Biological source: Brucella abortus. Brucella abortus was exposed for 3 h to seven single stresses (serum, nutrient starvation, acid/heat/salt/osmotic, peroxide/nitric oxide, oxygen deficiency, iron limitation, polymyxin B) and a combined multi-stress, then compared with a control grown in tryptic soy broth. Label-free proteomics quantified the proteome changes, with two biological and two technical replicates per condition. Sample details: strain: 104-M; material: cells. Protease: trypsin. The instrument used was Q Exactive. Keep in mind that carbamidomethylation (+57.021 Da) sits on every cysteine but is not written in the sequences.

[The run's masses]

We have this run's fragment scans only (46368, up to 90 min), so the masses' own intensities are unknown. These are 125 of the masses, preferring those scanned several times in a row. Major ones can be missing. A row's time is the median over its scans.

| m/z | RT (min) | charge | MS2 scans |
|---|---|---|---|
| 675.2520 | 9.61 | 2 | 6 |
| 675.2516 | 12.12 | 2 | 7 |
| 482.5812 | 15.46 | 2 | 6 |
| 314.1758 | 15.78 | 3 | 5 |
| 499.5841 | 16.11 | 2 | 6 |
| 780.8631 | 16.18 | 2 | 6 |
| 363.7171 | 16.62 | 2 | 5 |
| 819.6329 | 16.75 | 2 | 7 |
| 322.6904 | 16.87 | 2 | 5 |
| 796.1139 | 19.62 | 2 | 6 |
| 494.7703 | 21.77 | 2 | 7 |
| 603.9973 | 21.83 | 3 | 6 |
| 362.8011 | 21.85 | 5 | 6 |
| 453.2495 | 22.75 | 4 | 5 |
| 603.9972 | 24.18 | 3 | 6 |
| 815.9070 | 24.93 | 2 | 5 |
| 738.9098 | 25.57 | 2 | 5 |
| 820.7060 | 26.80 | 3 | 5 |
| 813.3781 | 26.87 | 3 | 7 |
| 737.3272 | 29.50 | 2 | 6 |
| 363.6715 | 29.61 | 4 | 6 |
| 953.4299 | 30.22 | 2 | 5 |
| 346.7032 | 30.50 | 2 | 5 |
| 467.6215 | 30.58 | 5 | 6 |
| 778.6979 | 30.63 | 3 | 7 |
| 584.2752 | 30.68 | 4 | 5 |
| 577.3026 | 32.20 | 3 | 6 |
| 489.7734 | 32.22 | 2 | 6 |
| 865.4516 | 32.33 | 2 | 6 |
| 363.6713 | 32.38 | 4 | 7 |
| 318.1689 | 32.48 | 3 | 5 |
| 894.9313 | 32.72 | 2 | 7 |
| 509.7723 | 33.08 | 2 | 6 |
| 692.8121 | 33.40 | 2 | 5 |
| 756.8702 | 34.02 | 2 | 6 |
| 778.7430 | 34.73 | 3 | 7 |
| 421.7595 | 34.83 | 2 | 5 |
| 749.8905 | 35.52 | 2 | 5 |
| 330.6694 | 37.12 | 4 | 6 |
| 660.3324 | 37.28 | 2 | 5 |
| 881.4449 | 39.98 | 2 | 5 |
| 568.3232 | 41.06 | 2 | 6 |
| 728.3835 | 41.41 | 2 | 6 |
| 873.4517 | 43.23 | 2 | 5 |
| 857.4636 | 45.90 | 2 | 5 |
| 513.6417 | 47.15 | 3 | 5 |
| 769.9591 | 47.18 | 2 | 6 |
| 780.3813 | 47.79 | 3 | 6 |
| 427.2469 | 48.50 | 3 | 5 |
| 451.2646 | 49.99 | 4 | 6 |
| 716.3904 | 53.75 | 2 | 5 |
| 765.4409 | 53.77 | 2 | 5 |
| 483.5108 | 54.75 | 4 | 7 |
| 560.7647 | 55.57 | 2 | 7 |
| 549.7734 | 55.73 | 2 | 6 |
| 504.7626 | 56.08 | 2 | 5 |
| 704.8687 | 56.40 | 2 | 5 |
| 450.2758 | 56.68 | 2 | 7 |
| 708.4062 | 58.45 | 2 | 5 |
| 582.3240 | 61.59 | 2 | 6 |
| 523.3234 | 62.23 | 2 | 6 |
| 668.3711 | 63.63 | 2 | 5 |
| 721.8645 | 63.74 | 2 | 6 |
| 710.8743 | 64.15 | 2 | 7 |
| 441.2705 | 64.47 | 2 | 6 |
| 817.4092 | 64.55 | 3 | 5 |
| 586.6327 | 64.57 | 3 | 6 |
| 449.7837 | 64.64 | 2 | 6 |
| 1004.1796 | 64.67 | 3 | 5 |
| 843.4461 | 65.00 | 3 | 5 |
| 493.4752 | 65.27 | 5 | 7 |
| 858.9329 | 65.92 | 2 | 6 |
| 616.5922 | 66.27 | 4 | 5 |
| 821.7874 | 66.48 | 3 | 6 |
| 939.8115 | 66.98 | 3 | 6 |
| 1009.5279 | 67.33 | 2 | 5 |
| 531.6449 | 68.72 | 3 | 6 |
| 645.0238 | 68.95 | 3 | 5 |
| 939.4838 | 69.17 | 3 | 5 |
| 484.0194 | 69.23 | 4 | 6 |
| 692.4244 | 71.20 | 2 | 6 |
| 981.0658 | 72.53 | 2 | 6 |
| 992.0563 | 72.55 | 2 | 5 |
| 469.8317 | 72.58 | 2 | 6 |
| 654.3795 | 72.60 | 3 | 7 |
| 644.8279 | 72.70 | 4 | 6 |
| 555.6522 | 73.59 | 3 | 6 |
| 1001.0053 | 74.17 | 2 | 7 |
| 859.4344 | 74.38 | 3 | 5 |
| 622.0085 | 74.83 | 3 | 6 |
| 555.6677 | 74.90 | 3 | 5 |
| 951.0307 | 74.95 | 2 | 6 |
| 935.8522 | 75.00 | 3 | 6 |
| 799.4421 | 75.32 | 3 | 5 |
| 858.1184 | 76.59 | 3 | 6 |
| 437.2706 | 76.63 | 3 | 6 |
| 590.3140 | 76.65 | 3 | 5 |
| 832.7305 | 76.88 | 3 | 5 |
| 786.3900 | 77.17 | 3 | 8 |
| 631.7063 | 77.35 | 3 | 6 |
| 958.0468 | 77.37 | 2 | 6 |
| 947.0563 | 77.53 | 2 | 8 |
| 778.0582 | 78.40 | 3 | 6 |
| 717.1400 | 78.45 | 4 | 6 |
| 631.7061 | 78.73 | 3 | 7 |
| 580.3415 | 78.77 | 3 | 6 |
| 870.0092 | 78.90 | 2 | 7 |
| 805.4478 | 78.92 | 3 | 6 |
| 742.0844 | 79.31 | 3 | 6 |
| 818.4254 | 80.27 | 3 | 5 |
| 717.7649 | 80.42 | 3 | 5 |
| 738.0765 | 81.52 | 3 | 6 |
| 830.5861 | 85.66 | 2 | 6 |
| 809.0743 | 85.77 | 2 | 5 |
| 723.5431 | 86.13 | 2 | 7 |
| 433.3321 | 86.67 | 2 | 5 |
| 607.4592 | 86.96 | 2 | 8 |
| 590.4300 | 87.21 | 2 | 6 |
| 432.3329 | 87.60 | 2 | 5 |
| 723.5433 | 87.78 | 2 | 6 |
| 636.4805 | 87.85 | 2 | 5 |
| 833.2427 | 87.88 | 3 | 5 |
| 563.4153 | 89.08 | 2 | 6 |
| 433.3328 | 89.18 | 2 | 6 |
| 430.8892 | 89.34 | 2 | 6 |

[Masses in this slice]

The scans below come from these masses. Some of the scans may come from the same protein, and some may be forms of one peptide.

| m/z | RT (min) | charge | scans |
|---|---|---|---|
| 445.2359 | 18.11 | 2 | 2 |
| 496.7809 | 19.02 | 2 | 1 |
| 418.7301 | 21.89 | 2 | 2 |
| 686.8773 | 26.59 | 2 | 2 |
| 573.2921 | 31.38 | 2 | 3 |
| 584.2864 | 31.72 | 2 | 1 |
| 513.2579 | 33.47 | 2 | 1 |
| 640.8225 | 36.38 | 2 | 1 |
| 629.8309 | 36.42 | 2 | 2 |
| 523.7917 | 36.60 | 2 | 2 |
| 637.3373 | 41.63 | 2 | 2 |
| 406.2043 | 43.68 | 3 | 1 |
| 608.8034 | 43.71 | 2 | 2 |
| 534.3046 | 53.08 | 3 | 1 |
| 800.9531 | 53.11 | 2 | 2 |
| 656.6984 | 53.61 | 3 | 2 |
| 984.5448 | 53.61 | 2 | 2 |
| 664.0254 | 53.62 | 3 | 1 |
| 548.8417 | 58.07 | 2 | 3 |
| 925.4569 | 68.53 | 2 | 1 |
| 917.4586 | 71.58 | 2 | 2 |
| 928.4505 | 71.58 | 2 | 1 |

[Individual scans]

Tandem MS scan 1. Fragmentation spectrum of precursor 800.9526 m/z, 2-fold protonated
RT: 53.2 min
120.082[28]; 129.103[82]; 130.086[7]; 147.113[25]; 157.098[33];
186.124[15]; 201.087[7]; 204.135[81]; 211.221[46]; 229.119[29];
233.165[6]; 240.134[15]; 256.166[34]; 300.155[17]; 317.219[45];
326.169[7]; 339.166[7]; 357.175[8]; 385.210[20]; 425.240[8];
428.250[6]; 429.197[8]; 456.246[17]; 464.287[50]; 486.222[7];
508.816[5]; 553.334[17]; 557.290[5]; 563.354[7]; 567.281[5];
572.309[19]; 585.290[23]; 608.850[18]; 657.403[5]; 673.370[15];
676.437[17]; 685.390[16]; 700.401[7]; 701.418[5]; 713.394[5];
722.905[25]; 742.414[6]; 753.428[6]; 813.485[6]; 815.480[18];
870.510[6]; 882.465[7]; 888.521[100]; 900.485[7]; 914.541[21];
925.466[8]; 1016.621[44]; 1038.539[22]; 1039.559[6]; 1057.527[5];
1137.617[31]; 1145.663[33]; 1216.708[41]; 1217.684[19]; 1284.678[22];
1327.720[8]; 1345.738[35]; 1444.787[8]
Explained peaks: y8 at 888.521, a2 at 129.103, y2 at 204.135, y4 at 464.287, y3 at 317.219, y9 at 1016.621, y11 at 1216.708, y12 at 1345.738, b3 at 256.166, b2 at 157.098, y10 at 1145.663, b11 at 1137.617, internal VE at 229.119, Imm-F at 120.082, y1 at 147.113, y13++ at 722.905, b6 at 585.290, b12 at 1284.678, b10 at 1038.539, b4 at 385.210, internal PDLVF at 572.309, y11++ at 608.850, b5 at 456.246, internal VEA at 300.155, y6 at 676.437, a7 at 685.390, y12++ at 673.370, y2-H2O at 186.124, internal VEAE at 429.197, y12-H2O at 1327.720, y13 at 1444.787, b9 at 925.466, internal PDLV at 425.240, y5 at 563.354, y1-NH3 at 130.086, internal EA at 201.087, internal PDL at 326.169, a5 at 428.250, y8-H2O at 870.510, b6-H2O at 567.281, y9++ at 508.816, a6 at 557.290, b7 at 713.394
Shortlist: {"GVVEAEKPDLVFLGK": "confident"}
From: Electron transfer flavoprotein subunit beta (etfB, Q57AT3)

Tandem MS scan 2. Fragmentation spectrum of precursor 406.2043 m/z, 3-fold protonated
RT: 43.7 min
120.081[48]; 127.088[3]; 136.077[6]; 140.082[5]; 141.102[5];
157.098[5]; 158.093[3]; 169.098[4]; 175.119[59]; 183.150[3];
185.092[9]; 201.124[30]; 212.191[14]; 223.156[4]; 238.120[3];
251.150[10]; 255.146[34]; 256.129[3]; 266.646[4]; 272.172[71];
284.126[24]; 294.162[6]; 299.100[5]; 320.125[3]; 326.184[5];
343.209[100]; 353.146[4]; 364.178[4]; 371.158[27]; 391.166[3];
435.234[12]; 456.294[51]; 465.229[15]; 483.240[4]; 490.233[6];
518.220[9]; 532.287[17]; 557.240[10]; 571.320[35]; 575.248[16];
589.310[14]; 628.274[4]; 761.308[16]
Explained peaks: y3 at 343.209, y2 at 272.172, y1 at 175.119, y4 at 456.294, Imm-F at 120.081, y5 at 571.320, y2-NH3 at 255.146, b4 at 371.158, internal PAD at 284.126, b8 at 761.308, b6 at 575.248, b6-H2O at 557.240, b2 at 185.092, b5 at 518.220, a5 at 490.233, y3-NH3 at 326.184, internal PA-CO at 141.102, a2 at 157.098, internal PA at 169.098, b7-H2O at 628.274, b4-H2O at 353.146, b3-H2O at 238.120, b3 at 256.129, y1-NH3 at 158.093, internal DFG at 320.125
Shortlist: {"SPADFGADIAPR": "confident"}
From: Electron transfer flavoprotein subunit beta (etfB, Q57AT3)
Another precursor seems to contribute: HLMTFGPYPR/3 at m/z 406.88, with b2 at 251.150, y3 at 435.234, b4 at 483.240, y4 at 532.287, y5 at 589.310

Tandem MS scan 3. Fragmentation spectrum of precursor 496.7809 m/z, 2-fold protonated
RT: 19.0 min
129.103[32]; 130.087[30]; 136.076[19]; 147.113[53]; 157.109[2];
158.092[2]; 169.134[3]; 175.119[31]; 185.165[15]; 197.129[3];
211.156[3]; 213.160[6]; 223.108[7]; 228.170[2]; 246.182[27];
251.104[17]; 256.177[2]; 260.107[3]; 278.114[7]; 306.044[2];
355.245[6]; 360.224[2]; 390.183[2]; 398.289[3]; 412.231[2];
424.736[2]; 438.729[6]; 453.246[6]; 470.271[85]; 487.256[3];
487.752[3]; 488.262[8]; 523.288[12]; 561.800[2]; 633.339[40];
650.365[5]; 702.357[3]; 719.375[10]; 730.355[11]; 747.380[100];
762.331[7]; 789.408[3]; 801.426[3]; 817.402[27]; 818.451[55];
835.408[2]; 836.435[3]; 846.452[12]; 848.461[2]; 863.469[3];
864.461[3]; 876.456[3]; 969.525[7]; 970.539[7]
Explained peaks: b6 at 747.380, b4 at 470.271, y7-H2O at 818.451, y1 at 147.113, b5 at 633.339, y1-H2O at 129.103, y1-NH3 at 130.087, y2 at 246.182, Imm-Y at 136.076, b7 at 846.452, y4 at 523.288, b6-NH3 at 730.355, y6-H2O at 719.375, prec-NH3++ at 488.262, internal YN at 278.114, b3 at 355.245, b4-NH3 at 453.246, y2-H2O at 228.170, y3 at 360.224, b2 at 256.177
Shortlist: {"RVVDYNVK": "confident"}
From: Electron transfer flavoprotein subunit beta (etfB, Q57AT3)

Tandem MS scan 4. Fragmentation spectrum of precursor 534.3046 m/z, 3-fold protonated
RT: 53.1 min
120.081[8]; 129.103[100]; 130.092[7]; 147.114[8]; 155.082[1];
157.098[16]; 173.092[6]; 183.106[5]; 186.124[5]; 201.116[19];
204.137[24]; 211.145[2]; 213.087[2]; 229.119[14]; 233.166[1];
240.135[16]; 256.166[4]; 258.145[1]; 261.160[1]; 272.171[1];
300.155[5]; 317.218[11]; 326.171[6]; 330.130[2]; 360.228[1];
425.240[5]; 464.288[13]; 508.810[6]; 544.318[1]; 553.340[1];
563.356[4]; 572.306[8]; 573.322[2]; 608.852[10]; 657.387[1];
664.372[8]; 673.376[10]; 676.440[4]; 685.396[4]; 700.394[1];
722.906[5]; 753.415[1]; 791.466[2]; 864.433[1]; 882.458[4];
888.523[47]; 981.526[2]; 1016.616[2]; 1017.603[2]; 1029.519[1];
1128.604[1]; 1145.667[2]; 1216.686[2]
The same neutral mass as scan 1, in a different charge state and at about the same time. The peaks in common include that scan's y8, y9, y9++, y10, y11, y11++, y12++ and y13++.
Explained peaks: a2 at 129.103, y8 at 888.523, y2 at 204.137, b2 at 157.098, internal EK-H2O at 240.135, internal VE at 229.119, y4 at 464.288, y3 at 317.218, y12++ at 673.376, y11++ at 608.852, Imm-F at 120.081, y12-H2O++ at 664.372, y1 at 147.114, internal PDLVF at 572.306, y9++ at 508.810, internal PDL at 326.171, y2-H2O at 186.124, y13++ at 722.906, internal VEA at 300.155, internal PDLV at 425.240, b3 at 256.166, y5 at 563.356, internal PDLVFL at 685.396, y6 at 676.440, y7 at 791.466, y9 at 1016.616, y10 at 1145.667, internal PD at 213.087, internal EAE at 330.130, y11 at 1216.686, internal FL-CO at 233.166, internal EK at 258.145, internal FL at 261.160, internal LVF at 360.228
Shortlist: {"GVVEAEKPDLVFLGK": "confident"}
From: Electron transfer flavoprotein subunit beta (etfB, Q57AT3)

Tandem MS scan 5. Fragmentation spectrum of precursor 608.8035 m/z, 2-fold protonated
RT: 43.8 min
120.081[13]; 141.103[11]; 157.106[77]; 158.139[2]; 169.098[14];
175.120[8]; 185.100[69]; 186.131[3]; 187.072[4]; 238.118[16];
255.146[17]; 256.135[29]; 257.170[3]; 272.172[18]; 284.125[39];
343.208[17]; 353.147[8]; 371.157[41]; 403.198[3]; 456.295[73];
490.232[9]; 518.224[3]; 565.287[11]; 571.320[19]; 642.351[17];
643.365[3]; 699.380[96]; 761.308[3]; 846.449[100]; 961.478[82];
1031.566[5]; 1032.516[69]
Same neutral mass as scan 2, in a different charge state and at about the same time. Recurring here: that scan's b4, b5, b8, y1, y2, y3, y4 and y5.
Explained peaks: y8 at 846.449, y7 at 699.380, y9 at 961.478, y4 at 456.295, y10 at 1032.516, b4 at 371.157, internal PAD at 284.125, y5 at 571.320, y2 at 272.172, y3 at 343.208, y6 at 642.351, y2-NH3 at 255.146, b3-H2O at 238.118, internal PA at 169.098, Imm-F at 120.081, y11++ at 565.287, internal PA-CO at 141.103, a5 at 490.232, b4-H2O at 353.147, y1 at 175.120, internal AD at 187.072, b5 at 518.224, b8 at 761.308
Shortlist: {"SPADFGADIAPR": "confident"}
From: Electron transfer flavoprotein subunit beta (etfB, Q57AT3)

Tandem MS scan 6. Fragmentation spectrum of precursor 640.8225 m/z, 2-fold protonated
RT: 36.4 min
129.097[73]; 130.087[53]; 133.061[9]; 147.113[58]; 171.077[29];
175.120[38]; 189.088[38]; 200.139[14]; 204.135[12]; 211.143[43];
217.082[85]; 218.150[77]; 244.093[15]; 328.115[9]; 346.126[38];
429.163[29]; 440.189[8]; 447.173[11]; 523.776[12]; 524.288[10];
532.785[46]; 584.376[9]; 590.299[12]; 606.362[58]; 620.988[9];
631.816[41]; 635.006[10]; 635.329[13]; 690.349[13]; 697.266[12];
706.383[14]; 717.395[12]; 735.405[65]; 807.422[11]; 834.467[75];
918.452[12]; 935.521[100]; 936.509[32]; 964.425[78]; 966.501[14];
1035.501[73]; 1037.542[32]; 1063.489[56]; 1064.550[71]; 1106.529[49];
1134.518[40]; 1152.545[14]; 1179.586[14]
Explained peaks: y9 at 935.521, b2 at 217.082, b9 at 964.425, y2 at 218.150, y8 at 834.467, a10 at 1035.501, y10 at 1064.550, y7 at 735.405, y1 at 147.113, b10 at 1063.489, y1-NH3 at 130.087, a11 at 1106.529, y10++ at 532.785, internal PL at 211.143, prec-H2O++ at 631.816, b11 at 1134.518, b3 at 346.126, a2 at 189.088, b4-H2O at 429.163, y11 at 1179.586, y2-H2O at 200.139, y7-H2O at 717.395, y11++ at 590.299, y10-H2O++ at 523.776, b6 at 697.266, b4 at 447.173, y6 at 584.376, b3-H2O at 328.115
Shortlist: {"TDETVEPLGVAK plus a sodium ion in place of a proton (+21.982 Da), site not determined": "fairly confident"}
From: Electron transfer flavoprotein subunit beta (etfB, Q57AT3)

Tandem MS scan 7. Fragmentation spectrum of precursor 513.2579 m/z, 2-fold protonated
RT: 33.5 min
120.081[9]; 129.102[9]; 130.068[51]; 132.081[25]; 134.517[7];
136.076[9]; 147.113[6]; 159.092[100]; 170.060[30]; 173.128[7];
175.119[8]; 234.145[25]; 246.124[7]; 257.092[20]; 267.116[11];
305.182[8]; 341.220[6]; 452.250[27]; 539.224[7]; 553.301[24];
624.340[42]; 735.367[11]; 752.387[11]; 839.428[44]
Explained peaks: Imm-W at 159.092, y8 at 839.428, y6 at 624.340, y4 at 452.250, y2 at 234.145, y5 at 553.301, y7 at 752.387, y7-NH3 at 735.367, Imm-F at 120.081, y1-H2O at 129.102, y3 at 305.182, a2 at 246.124, y1 at 147.113
Shortlist: {"WSQATFASK": "confident"}
From: Electron transfer flavoprotein subunit beta (etfB, Q57AT3)

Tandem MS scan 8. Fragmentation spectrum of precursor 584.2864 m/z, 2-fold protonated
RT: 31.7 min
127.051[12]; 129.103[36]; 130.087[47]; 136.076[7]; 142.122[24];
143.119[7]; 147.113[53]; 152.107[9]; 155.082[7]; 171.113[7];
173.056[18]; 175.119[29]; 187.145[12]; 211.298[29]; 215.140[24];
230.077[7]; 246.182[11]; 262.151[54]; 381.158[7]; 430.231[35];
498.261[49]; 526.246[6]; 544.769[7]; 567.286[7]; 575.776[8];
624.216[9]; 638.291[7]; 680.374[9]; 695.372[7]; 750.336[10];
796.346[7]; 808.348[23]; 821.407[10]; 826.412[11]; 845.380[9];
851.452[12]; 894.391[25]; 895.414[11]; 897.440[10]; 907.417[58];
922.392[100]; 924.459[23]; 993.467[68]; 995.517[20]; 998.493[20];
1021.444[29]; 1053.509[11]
Explained peaks: b10 at 922.392, y1 at 147.113, y10++ at 498.261, y1-NH3 at 130.087, y1-H2O at 129.103, a10 at 894.391, b9 at 808.348, y10 at 995.517, b2 at 173.056, y2 at 246.182, prec-NH3++ at 575.776, y6 at 695.372, b3 at 230.077
Shortlist: {"GDGSGVELANVK with a sodium ion in place of a proton (+21.982 Da); the site is not settled": "fairly confident"}
From: Electron transfer flavoprotein subunit beta (etfB, Q57AT3)

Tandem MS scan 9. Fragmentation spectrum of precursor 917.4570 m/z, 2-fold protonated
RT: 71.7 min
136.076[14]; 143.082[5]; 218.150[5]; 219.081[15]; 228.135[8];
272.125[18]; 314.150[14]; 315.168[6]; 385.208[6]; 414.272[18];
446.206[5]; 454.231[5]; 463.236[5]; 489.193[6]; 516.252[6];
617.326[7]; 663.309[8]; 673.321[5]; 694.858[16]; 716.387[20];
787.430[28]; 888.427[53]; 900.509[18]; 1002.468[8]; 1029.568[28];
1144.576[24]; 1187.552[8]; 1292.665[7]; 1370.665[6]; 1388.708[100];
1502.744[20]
Explained peaks: y12 at 1388.708, y7 at 787.430, y9 at 1029.568, y10 at 1144.576, y6 at 716.387, y13 at 1502.744, y8 at 900.509, y12++ at 694.858, b2 at 219.081, b3-H2O at 314.150, internal IN at 228.135, y5 at 617.326, internal SIN at 315.168, internal PFDEIA at 673.321, b4 at 446.206
Shortlist: {"MSINPFDEIAVEEAIR": "confident"}
From: Electron transfer flavoprotein subunit beta (etfB, Q57AT3)
Another precursor seems to contribute: AAELMVQSALALYEAGQNPGAEANMAK/3 at m/z 916.78, with b2 at 143.082, y2 at 218.150, b3 at 272.125, b4 at 385.208, y4 at 463.236, b5 at 516.252, y6 at 663.309, y9 at 888.427, y10 at 1002.468, y12 at 1187.552

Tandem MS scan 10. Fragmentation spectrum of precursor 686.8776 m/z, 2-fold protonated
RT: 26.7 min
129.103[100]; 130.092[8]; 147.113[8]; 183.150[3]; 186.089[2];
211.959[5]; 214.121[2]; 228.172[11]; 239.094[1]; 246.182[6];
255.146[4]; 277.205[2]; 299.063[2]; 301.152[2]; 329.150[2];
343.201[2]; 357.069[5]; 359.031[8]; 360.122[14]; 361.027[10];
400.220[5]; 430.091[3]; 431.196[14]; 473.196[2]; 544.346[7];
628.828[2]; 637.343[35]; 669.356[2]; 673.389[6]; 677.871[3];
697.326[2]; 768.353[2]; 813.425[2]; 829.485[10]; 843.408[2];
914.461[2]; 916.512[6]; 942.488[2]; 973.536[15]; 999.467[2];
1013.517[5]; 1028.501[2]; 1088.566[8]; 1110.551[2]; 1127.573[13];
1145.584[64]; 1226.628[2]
Relative to scan 8, this peptide measures about 205.18 Da heavier. Shared peaks include that scan's y1 and y2. Moved by the same mass: scan 8's b10 to 1127.573 (b12 here).
Explained peaks: y1-H2O at 129.103, y12 at 1145.584, y13++ at 637.343, y10 at 973.536, b12 at 1127.573, b2 at 228.172, y8 at 829.485, y11 at 1088.566, y1 at 147.113, y5 at 544.346, y6 at 673.389, y9 at 916.512, y2 at 246.182, b4 at 400.220, prec-H2O++ at 677.871, b10 at 942.488, b7++ at 301.152, internal NV at 214.121, y13-NH3++ at 628.828, internal AN at 186.089, b12-NH3 at 1110.551, y3-NH3 at 343.201
Shortlist: {"VKGDGSGVELANVK": "confident"}
From: Electron transfer flavoprotein subunit beta (etfB, Q57AT3)

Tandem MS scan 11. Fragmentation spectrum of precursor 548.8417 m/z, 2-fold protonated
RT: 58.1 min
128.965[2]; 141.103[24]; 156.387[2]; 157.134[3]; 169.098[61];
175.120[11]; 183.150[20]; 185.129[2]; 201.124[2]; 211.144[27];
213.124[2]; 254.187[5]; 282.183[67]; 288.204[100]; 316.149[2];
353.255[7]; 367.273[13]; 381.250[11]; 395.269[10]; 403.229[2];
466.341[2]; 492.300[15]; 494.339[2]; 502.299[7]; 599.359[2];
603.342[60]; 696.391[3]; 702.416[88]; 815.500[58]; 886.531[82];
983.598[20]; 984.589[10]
Explained peaks: y2 at 288.204, y6 at 702.416, y8 at 886.531, b3 at 282.183, internal PA at 169.098, y5 at 603.342, y7 at 815.500, b2 at 211.144, internal PA-CO at 141.103, a2 at 183.150, y9 at 983.598, y9++ at 492.300, a4 at 367.273, internal PAIV at 381.250, y1 at 175.120, b4 at 395.269, y4 at 502.299, a3 at 254.187, internal AI-CO at 157.134, internal AI at 185.129, a5 at 466.341, internal VT at 201.124, y3 at 403.229, b5 at 494.339, internal TVD at 316.149
Shortlist: {"LPAIVTVDLR": "confident"}
From: Electron transfer flavoprotein subunit beta (etfB, Q57AT3)

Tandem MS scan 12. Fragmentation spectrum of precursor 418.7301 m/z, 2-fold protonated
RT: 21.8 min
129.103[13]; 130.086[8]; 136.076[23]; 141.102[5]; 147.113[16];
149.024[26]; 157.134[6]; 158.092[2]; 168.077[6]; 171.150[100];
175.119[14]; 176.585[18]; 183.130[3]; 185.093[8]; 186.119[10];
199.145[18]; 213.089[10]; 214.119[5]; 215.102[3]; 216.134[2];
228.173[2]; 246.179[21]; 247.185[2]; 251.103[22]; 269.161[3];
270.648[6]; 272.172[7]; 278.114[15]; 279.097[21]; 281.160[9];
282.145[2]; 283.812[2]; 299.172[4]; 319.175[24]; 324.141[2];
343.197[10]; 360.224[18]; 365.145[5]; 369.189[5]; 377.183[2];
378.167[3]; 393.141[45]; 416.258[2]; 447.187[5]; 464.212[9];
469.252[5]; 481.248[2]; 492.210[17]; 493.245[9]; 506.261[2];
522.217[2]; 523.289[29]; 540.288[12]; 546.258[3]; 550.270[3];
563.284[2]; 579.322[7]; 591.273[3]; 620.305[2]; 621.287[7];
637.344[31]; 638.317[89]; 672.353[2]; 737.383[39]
Against scan 3, the neutral mass is about 156.10 Da lighter. Recurring here: that scan's y1, y2, y3 and y4. Shifted by that mass: scan 3's b3 to 199.145 (b2 here), b6 to 591.273 (b5 here).
Explained peaks: a2 at 171.150, y5 at 638.317, internal DYN at 393.141, y6 at 737.383, y4 at 523.289, Imm-Y at 136.076, internal DY-CO at 251.103, internal DY at 279.097, y2 at 246.179, y3 at 360.224, b2 at 199.145, internal VDYN at 492.210, y1 at 147.113, internal YN at 278.114, y1-H2O at 129.103, y3-NH3 at 343.197, y1-NH3 at 130.086, y5-NH3 at 621.287, y6++ at 369.189, internal NV at 214.119, internal VD at 215.102, b5 at 591.273, internal VDY at 378.167, a5 at 563.284, internal YNV at 377.183, y5-H2O at 620.305, y4-NH3 at 506.261, y2-H2O at 228.173
Shortlist: {"VVDYNVK": "confident"}
From: Electron transfer flavoprotein subunit beta (etfB, Q57AT3)

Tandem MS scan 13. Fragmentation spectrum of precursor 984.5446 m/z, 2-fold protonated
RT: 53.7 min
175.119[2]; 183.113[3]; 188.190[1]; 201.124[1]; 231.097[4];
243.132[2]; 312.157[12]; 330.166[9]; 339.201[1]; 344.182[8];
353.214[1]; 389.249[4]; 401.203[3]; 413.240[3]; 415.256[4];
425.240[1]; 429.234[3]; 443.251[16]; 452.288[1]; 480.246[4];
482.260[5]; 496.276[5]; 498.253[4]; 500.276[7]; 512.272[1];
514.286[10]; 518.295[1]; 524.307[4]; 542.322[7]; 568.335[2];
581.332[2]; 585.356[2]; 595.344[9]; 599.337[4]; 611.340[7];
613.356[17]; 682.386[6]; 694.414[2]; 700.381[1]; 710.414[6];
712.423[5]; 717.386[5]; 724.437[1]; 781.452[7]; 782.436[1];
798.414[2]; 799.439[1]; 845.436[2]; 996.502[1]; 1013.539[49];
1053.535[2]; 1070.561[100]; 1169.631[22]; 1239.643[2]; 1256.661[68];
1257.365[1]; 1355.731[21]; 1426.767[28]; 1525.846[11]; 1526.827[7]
Explained peaks: y10 at 1070.561, y12 at 1256.661, y9 at 1013.539, y14 at 1426.767, y11 at 1169.631, y13 at 1355.731, b6 at 613.356, b4 at 443.251, b3-H2O at 312.157, y15 at 1525.846, b3 at 330.166, b6-H2O at 595.344, internal TEI at 344.182, b8-H2O at 781.452, b5 at 542.322, y6 at 717.386, b7 at 712.423, internal TE at 231.097, a4 at 415.256, y3 at 389.249, b5-H2O at 524.307, b2-H2O at 183.113, internal EIVA at 413.240, y10-NH3 at 1053.535, b7-H2O at 694.414, internal EI at 243.132, y1 at 175.119, y12-NH3 at 1239.643, y9-NH3 at 996.502, b4-H2O at 425.240, y4 at 518.295, b2 at 201.124
Shortlist: {"VTEIVAVSVGPAQAQETLR": "confident"}
From: Electron transfer flavoprotein subunit beta (etfB, Q57AT3)

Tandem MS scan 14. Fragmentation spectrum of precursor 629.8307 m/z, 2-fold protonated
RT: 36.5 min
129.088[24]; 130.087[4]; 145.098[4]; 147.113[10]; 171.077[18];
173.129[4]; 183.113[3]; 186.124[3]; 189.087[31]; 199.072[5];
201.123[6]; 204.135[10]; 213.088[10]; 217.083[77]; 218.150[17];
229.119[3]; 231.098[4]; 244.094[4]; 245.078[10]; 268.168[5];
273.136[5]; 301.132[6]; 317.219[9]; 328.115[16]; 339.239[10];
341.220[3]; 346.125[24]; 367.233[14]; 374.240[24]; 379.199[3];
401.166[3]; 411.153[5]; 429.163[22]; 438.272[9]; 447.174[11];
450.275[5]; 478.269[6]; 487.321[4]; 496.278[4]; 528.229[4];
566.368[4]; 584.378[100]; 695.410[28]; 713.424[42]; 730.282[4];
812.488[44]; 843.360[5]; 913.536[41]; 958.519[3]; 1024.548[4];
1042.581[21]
Relative to scan 6, the neutral mass is about 21.98 Da lighter. Shared peaks include scan 6's b2, b3, b4, y1, y2 and y6. Shifted by that mass: scan 6's y7 to 713.424, y8 to 812.488, y9 to 913.536, y10 to 1042.581.
Explained peaks: y6 at 584.378, b2 at 217.083, y8 at 812.488, y7 at 713.424, y9 at 913.536, a2 at 189.087, y7-H2O at 695.410, b3 at 346.125, y4 at 374.240, b4-H2O at 429.163, y10 at 1042.581, y2 at 218.150, b3-H2O at 328.115, internal PLGV at 367.233, b4 at 447.174, y1 at 147.113, internal DE at 245.078, internal ET-H2O at 213.088, y3 at 317.219, internal PLGVA at 438.272, y2-NH3 at 201.123, internal PLG at 268.168, b2-H2O at 199.072, y5 at 487.321, b5-H2O at 528.229, internal ET at 231.098, y1-NH3 at 130.087, internal LGVA at 341.220, internal VE at 229.119
Shortlist: {"TDETVEPLGVAK": "confident"}
From: Electron transfer flavoprotein subunit beta (etfB, Q57AT3)

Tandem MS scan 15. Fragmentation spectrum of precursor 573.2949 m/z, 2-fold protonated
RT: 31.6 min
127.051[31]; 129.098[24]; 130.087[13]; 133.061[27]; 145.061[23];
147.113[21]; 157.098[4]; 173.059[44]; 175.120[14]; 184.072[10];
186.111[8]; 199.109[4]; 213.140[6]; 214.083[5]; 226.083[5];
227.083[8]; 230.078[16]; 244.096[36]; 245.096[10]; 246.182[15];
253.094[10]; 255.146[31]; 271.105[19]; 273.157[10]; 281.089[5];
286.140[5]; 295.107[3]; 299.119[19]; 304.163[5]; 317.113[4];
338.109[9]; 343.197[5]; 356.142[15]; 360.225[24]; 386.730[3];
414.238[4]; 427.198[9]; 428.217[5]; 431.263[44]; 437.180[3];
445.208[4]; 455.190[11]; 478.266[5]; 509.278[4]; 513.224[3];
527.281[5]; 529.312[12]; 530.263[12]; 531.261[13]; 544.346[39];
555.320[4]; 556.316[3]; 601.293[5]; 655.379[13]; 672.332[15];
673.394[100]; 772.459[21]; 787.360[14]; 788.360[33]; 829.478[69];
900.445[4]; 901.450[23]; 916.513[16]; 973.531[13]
Against scan 8, the neutral mass is about 21.98 Da lighter. Shared peaks include scan 8's b3, y1 and y2. Moved by the same mass: scan 8's y6 to 673.394, y10 to 973.531.
Explained peaks: y6 at 673.394, y8 at 829.478, y4 at 431.263, y5 at 544.346, y3 at 360.225, a2 at 145.061, y7 at 772.459, y1 at 147.113, y9 at 916.513, b3 at 230.078, y2 at 246.182, y1-NH3 at 130.087, y6-H2O at 655.379, y10 at 973.531, b6-H2O at 455.190, y3-NH3 at 343.197, internal ELAN at 428.217, internal GVE at 286.140, y10-H2O++ at 478.266, b4 at 317.113, y4-NH3 at 414.238, internal GV at 157.098, y7++ at 386.730
Shortlist: {"GDGSGVELANVK": "confident"}
From: Electron transfer flavoprotein subunit beta (etfB, Q57AT3)

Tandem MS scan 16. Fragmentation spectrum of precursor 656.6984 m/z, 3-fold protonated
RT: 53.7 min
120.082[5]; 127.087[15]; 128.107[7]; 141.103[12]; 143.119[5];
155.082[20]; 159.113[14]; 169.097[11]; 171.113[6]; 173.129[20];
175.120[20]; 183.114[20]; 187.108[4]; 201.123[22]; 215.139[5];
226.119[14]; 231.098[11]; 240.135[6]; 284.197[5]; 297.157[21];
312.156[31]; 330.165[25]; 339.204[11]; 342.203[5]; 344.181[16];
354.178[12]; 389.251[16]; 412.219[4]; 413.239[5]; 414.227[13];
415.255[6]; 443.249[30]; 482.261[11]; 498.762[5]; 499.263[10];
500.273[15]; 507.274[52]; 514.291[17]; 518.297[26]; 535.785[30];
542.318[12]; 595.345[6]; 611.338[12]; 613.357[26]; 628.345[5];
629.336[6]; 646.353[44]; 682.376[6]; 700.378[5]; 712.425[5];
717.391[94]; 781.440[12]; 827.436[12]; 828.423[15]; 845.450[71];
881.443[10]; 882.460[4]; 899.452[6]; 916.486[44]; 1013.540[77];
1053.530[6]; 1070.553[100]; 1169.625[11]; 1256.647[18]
Same neutral mass as scan 13, in a different charge state and at about the same time. Shared peaks include that scan's y1, y3, y4, y6, y9, y10, y11 and y12.
Explained peaks: y10 at 1070.553, y6 at 717.391, y9 at 1013.540, y7 at 845.450, y9++ at 507.274, y8 at 916.486, y5 at 646.353, b3-H2O at 312.156, y10++ at 535.785, b4 at 443.249, y4 at 518.297, b6 at 613.357, b3 at 330.165, b2 at 201.123, internal PAQ at 297.157, internal GP at 155.082, a2 at 173.129, b2-H2O at 183.114, y1 at 175.120, y12 at 1256.647, internal TEI at 344.181, y3 at 389.251, internal GP-CO at 127.087, y7-NH3 at 828.423, internal GPA at 226.119, internal VS-CO at 159.113, y7-H2O++ at 414.227, internal PA-CO at 141.103, internal GPAQ at 354.178, b8-H2O at 781.440, y7-H2O at 827.436, b5 at 542.318, internal TE at 231.098, internal PA at 169.097, y11 at 1169.625, a4 at 415.255, internal VA at 171.113, b6-H2O at 595.345, y8-NH3 at 899.452, y10-NH3 at 1053.530, internal VA-CO at 143.119, b7 at 712.425, internal IVA at 284.197, internal EIV at 342.203, internal TL at 215.139, internal EIVA at 413.239, y5-H2O at 628.345, y9-NH3++ at 498.762, internal VS at 187.108
Shortlist: {"VTEIVAVSVGPAQAQETLR": "confident"}
From: Electron transfer flavoprotein subunit beta (etfB, Q57AT3)

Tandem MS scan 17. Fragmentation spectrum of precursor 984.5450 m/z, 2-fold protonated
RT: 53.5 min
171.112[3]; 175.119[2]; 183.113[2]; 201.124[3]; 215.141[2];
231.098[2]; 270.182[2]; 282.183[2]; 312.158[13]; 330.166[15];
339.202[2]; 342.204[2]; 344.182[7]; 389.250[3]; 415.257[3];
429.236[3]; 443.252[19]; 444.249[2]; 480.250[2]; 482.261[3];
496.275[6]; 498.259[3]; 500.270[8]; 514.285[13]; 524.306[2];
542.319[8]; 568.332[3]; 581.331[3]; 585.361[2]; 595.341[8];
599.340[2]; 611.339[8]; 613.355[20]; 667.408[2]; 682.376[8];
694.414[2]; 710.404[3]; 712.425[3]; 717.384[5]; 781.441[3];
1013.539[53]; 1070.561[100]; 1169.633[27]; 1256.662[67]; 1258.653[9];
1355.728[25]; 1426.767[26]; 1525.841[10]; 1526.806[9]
Same precursor as scan 13 and at about the same time. Shared peaks include scan 13's y6, y9, y10, y11, y12, y13, y14 and y15.
Explained peaks: y10 at 1070.561, y12 at 1256.662, y9 at 1013.539, y11 at 1169.633, y14 at 1426.767, y13 at 1355.728, b6 at 613.355, b4 at 443.252, b3 at 330.166, b3-H2O at 312.158, y15 at 1525.841, b5 at 542.319, b6-H2O at 595.341, internal TEI at 344.182, y6 at 717.384, b8-H2O at 781.441, a4 at 415.257, y3 at 389.250, b2 at 201.124, internal VA at 171.112, b7 at 712.425, a6 at 585.361, b2-H2O at 183.113, internal EIV at 342.204, internal TE at 231.098, b5-H2O at 524.306, internal VAV at 270.182, internal TL at 215.141, b7-H2O at 694.414, y1 at 175.119
Shortlist: {"VTEIVAVSVGPAQAQETLR": "confident"}
From: Electron transfer flavoprotein subunit beta (etfB, Q57AT3)

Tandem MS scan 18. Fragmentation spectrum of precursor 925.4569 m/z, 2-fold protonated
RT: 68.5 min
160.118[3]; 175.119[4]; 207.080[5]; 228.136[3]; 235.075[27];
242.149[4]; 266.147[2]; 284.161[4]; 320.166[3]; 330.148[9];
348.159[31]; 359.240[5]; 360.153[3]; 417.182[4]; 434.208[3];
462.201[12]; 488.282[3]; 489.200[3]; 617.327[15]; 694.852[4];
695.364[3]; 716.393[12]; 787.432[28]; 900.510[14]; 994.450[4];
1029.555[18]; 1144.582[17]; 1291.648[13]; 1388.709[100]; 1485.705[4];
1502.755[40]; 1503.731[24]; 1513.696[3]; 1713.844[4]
Against scan 9, the neutral mass is about 16.00 Da heavier. Shared peaks include that scan's y6, y7, y8, y9, y10, y12, y12++ and y13. Moved by the same mass: that scan's b2 to 235.075, b4 to 462.201.
Explained peaks: y12 at 1388.709, y13 at 1502.755, b3 at 348.159, y7 at 787.432, b2 at 235.075, y9 at 1029.555, y10 at 1144.582, y5 at 617.327, y8 at 900.510, y11 at 1291.648, y6 at 716.393, b4 at 462.201, b3-H2O at 330.148, y3 at 359.240, a2 at 207.080, y13-NH3 at 1485.705, b3-CH4SO at 284.161, y1 at 175.119, y12++ at 694.852, y4 at 488.282, a4 at 434.208, internal PFD at 360.153, internal PFDE at 489.200, internal IN at 228.136, a3 at 320.166
Shortlist: {"M(+15.99)SINPFDEIAVEEAIR": "confident"}
From: Electron transfer flavoprotein subunit beta (etfB, Q57AT3)

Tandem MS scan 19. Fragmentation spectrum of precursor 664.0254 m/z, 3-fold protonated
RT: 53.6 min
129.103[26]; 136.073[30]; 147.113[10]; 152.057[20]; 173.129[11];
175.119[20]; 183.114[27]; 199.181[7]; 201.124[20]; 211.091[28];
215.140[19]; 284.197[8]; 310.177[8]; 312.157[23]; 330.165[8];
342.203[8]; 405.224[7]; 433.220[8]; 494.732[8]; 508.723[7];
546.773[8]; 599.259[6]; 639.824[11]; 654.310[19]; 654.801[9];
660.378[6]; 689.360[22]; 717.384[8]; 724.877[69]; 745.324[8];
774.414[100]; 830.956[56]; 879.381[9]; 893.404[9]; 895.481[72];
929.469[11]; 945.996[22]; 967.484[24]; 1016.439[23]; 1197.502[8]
Against scan 17, the neutral mass is about 21.98 Da heavier. Recurring here: scan 17's b2, b3 and y1.
Explained peaks: y15++ at 774.414, y17++ at 895.481, y14++ at 724.877, y16++ at 830.956, b2-H2O at 183.114, b3-H2O at 312.157, y13++ at 689.360, y18++ at 945.996, b2 at 201.124, y1 at 175.119, internal TL at 215.140, y12++ at 639.824, a2 at 173.129, internal IVA at 284.197, y10++ at 546.773, b3 at 330.165, internal EIV at 342.203
Shortlist: {"VTEIVAVSVGPAQAQETLR plus a sodium ion in place of a proton (+21.982 Da), site not determined": "fairly confident"}
From: Electron transfer flavoprotein subunit beta (etfB, Q57AT3)

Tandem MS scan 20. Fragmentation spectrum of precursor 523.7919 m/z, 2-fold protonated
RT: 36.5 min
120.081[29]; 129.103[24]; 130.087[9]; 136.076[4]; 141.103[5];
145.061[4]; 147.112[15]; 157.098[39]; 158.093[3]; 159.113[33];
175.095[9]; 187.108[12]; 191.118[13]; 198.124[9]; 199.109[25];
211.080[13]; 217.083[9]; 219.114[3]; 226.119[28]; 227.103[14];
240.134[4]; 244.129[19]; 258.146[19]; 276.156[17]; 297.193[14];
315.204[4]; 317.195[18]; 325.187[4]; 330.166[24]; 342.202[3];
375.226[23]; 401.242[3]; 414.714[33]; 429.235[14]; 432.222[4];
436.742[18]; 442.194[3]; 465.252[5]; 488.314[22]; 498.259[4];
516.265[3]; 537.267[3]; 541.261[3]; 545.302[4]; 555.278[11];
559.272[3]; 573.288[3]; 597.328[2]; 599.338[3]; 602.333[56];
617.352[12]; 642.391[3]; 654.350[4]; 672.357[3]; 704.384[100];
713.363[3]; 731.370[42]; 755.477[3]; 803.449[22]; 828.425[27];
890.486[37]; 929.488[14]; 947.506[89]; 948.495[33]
Explained peaks: y6 at 704.384, y9 at 947.506, b2 at 157.098, y8 at 890.486, internal SV-CO at 159.113, b3-H2O at 226.119, a2 at 129.103, internal SEL at 330.166, y3 at 375.226, y7 at 803.449, y4 at 488.314, y2-H2O at 258.146, b3 at 244.129, y8-H2O++ at 436.742, y2 at 276.156, y1 at 147.112, y9-H2O at 929.488, internal VSEL at 429.235, internal SV at 187.108, y5 at 617.352, y1-NH3 at 130.087, internal SE at 217.083, y9-H2O++ at 465.252, b7-H2O at 654.350, internal GS at 145.061, b4-H2O at 325.187, b6-H2O at 541.261, internal ELV at 342.202, b7 at 672.357, y5-H2O at 599.338, b6 at 559.272
Shortlist: {"VGSVSELVEK": "confident"}
From: Electron transfer flavoprotein subunit beta (etfB, Q57AT3)
Another precursor seems to contribute: FAPEGLDAAR/2 at m/z 523.77, with b2 at 219.114, y3 at 317.195, y4 at 432.222, y5 at 545.302, y7 at 731.370, y8 at 828.425

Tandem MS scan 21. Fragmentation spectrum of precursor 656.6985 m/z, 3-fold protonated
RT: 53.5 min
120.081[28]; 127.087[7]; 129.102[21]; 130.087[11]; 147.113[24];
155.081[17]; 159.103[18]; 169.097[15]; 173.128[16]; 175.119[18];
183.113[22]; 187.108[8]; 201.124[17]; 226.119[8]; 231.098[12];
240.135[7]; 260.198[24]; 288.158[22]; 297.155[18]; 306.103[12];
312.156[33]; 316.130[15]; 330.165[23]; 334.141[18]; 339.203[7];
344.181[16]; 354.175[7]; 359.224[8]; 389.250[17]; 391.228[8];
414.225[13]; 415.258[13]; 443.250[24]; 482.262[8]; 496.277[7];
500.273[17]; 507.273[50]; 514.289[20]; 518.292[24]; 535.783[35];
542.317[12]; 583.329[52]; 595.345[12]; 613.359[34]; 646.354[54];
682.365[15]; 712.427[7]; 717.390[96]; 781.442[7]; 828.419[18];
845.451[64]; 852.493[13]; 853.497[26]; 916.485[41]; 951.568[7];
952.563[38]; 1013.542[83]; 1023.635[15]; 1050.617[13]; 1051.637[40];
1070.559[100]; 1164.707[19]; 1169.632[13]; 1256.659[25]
The same precursor as scan 16 and at about the same time. The peaks in common include that scan's y7, y8, y9, y9++, y10, y10++, y11 and y12.
Explained peaks: y10 at 1070.559, y6 at 717.390, y9 at 1013.542, y7 at 845.451, y5 at 646.354, y9++ at 507.273, y8 at 916.485, y10++ at 535.783, b6 at 613.359, b3-H2O at 312.156, y12 at 1256.659, y4 at 518.292, b4 at 443.250, b3 at 330.165, b2-H2O at 183.113, y1 at 175.119, y7-NH3 at 828.419, internal PAQ at 297.155, b2 at 201.124, internal GP at 155.081, y3 at 389.250, a2 at 173.128, internal TEI at 344.181, internal PA at 169.097, y11 at 1169.632, y7-H2O++ at 414.225, a4 at 415.258, internal TE at 231.098, b6-H2O at 595.345, b5 at 542.317, internal GPA at 226.119, internal VS at 187.108, internal GP-CO at 127.087, b8-H2O at 781.442, internal GPAQ at 354.175, b7 at 712.427
Shortlist: {"VTEIVAVSVGPAQAQETLR": "confident"}
From: Electron transfer flavoprotein subunit beta (etfB, Q57AT3)

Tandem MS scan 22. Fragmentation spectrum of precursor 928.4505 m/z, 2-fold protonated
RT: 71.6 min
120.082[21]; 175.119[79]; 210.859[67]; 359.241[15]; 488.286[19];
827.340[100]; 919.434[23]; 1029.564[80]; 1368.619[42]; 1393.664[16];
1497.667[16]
Explained peaks: b7 at 827.340, y9 at 1029.564, y1 at 175.119, b12 at 1368.619, Imm-F at 120.082, y4 at 488.286, y12-NH3 at 1393.664, b13 at 1497.667, y3 at 359.241
Shortlist: {"MSINPFDEIAVEEAIR with a sodium ion in place of a proton (+21.982 Da); the site is not settled": "tentative"}
From: Electron transfer flavoprotein subunit beta (etfB, Q57AT3), if the peptide is right

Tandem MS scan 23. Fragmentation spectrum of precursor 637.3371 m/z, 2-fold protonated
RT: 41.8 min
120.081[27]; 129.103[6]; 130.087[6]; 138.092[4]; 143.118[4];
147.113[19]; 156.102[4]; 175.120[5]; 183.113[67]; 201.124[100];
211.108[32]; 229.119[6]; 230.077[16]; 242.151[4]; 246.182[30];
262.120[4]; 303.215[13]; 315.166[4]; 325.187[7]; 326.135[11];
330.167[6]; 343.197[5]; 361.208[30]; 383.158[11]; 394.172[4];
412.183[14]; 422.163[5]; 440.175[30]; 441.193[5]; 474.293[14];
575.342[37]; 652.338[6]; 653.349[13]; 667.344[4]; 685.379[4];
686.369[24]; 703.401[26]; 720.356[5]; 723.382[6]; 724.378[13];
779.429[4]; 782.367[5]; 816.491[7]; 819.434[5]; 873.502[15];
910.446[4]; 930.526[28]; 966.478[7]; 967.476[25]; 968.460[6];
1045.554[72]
Explained peaks: a2 at 201.124, y10 at 1045.554, y5 at 575.342, b2-H2O at 211.108, y3 at 361.208, b5-H2O at 440.175, y2 at 246.182, y9 at 930.526, y6 at 703.401, y6-NH3 at 686.369, y1 at 147.113, internal DGG at 230.077, y8 at 873.502, y4 at 474.293, b4-H2O at 383.158, b3-H2O at 326.135, y7 at 816.491, internal TID at 330.167, y1-NH3 at 130.087, b2 at 229.119, y1-H2O at 129.103, y3-H2O at 343.197, b8-H2O at 782.367, internal LQ at 242.151
Shortlist: {"EVDGGLQTIDVK": "confident"}
From: Electron transfer flavoprotein subunit beta (etfB, Q57AT3)

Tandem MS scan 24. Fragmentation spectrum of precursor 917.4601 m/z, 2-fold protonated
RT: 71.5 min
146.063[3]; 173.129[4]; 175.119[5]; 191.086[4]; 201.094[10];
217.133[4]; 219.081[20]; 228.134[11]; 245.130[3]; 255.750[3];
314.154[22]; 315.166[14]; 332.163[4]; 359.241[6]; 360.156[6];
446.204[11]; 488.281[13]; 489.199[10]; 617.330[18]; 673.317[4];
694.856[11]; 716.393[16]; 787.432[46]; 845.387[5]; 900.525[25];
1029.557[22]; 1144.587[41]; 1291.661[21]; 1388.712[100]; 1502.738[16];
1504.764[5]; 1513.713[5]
The same precursor as scan 9 and at about the same time. Recurring here: that scan's y6, y7, y8, y9, y10, y12, y12++ and y13.
Explained peaks: y12 at 1388.712, y7 at 787.432, y10 at 1144.587, y8 at 900.525, y9 at 1029.557, b3-H2O at 314.154, y11 at 1291.661, b2 at 219.081, y5 at 617.330, y6 at 716.393, y13 at 1502.738, internal SIN at 315.166, y4 at 488.281, b4 at 446.204, internal IN at 228.134, y12++ at 694.856, internal PFDE at 489.199, y3 at 359.241, internal PFD at 360.156, y1 at 175.119, internal PF-CO at 217.133, a2 at 191.086, b3 at 332.163, internal PFDEIA at 673.317, internal PF at 245.130
Shortlist: {"MSINPFDEIAVEEAIR": "confident"}
From: Electron transfer flavoprotein subunit beta (etfB, Q57AT3)

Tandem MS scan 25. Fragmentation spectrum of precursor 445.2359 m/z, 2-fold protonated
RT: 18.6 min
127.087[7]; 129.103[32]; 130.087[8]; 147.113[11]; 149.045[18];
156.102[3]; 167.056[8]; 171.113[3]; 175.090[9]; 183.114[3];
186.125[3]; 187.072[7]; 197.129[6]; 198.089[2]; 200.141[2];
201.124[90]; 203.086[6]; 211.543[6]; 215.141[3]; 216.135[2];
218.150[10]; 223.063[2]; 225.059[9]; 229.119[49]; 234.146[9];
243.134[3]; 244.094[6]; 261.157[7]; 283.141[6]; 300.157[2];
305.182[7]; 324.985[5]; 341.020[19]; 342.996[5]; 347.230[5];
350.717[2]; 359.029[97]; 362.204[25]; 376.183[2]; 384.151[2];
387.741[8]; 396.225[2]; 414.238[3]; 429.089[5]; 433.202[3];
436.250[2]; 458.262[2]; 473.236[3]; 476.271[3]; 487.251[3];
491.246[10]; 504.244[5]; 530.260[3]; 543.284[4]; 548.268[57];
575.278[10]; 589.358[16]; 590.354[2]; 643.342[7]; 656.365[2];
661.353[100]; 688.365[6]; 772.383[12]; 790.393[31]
Explained peaks: y7 at 661.353, a2 at 201.124, y6 at 548.268, b2 at 229.119, y1-H2O at 129.103, y8 at 790.393, y4 at 362.204, y8-H2O at 772.383, y1 at 147.113, y5 at 491.246, y2 at 218.150, y1-NH3 at 130.087, y7-H2O at 643.342, internal GE at 187.072, y3 at 305.182, internal GEG at 244.094, internal LG at 171.113, y5-H2O at 473.236, internal EL-CO at 215.141, y6-H2O at 530.260, internal EL at 243.134, y2-H2O at 200.141, internal ELG at 300.157
Shortlist: {"VELGEGSAK": "confident"}
From: Electron transfer flavoprotein subunit beta (etfB, Q57AT3)

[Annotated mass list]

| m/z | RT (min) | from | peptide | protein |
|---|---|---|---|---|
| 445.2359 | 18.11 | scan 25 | VELGEGSAK | etfB |
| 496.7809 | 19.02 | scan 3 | RVVDYNVK | etfB |
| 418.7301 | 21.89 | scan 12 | VVDYNVK | etfB |
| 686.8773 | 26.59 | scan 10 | VKGDGSGVELANVK | etfB |
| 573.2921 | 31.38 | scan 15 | GDGSGVELANVK | etfB |
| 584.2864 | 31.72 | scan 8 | GDGSGVELANVK plus a sodium ion in place of a proton (+21.982 Da), site not determined | etfB |
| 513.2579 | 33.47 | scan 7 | WSQATFASK | etfB |
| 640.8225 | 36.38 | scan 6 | TDETVEPLGVAK and a sodium ion in place of a proton (+21.982 Da), position not fixed by the fragments | etfB |
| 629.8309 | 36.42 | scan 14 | TDETVEPLGVAK | etfB |
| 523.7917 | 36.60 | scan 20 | VGSVSELVEK | etfB |
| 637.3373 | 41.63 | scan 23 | EVDGGLQTIDVK | etfB |
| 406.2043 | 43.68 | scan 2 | SPADFGADIAPR | etfB |
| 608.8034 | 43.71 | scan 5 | SPADFGADIAPR | etfB |
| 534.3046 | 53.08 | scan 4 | GVVEAEKPDLVFLGK | etfB |
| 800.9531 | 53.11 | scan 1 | GVVEAEKPDLVFLGK | etfB |
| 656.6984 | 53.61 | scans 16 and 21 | VTEIVAVSVGPAQAQETLR | etfB |
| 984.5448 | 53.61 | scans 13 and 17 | VTEIVAVSVGPAQAQETLR | etfB |
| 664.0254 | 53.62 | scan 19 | VTEIVAVSVGPAQAQETLR + a sodium ion in place of a proton (+21.982 Da) (site open) | etfB |
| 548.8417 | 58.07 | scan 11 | LPAIVTVDLR | etfB |
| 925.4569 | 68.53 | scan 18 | M(+15.99)SINPFDEIAVEEAIR | etfB |
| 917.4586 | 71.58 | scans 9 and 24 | MSINPFDEIAVEEAIR | etfB |
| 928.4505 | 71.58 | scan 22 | MSINPFDEIAVEEAIR plus a sodium ion in place of a proton (+21.982 Da), site not determined (only a guess) | etfB, if the peptide is right |

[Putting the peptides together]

- Scans 1, 2, 3, 4, 5, 6, 7, 8, 9, 10, 11, 12, 13, 14, 15, 16, 17, 18, 19, 20, 21, 23, 24 and 25: 14 peptides of Electron transfer flavoprotein subunit beta (etfB, Q57AT3). These scans cover residues 9-16, 19-48, 55-73, 88-99, 103-117, 137-154, 158-179, 203-214 and 232-241 of its 248 residues. Scan 22 may belong here too.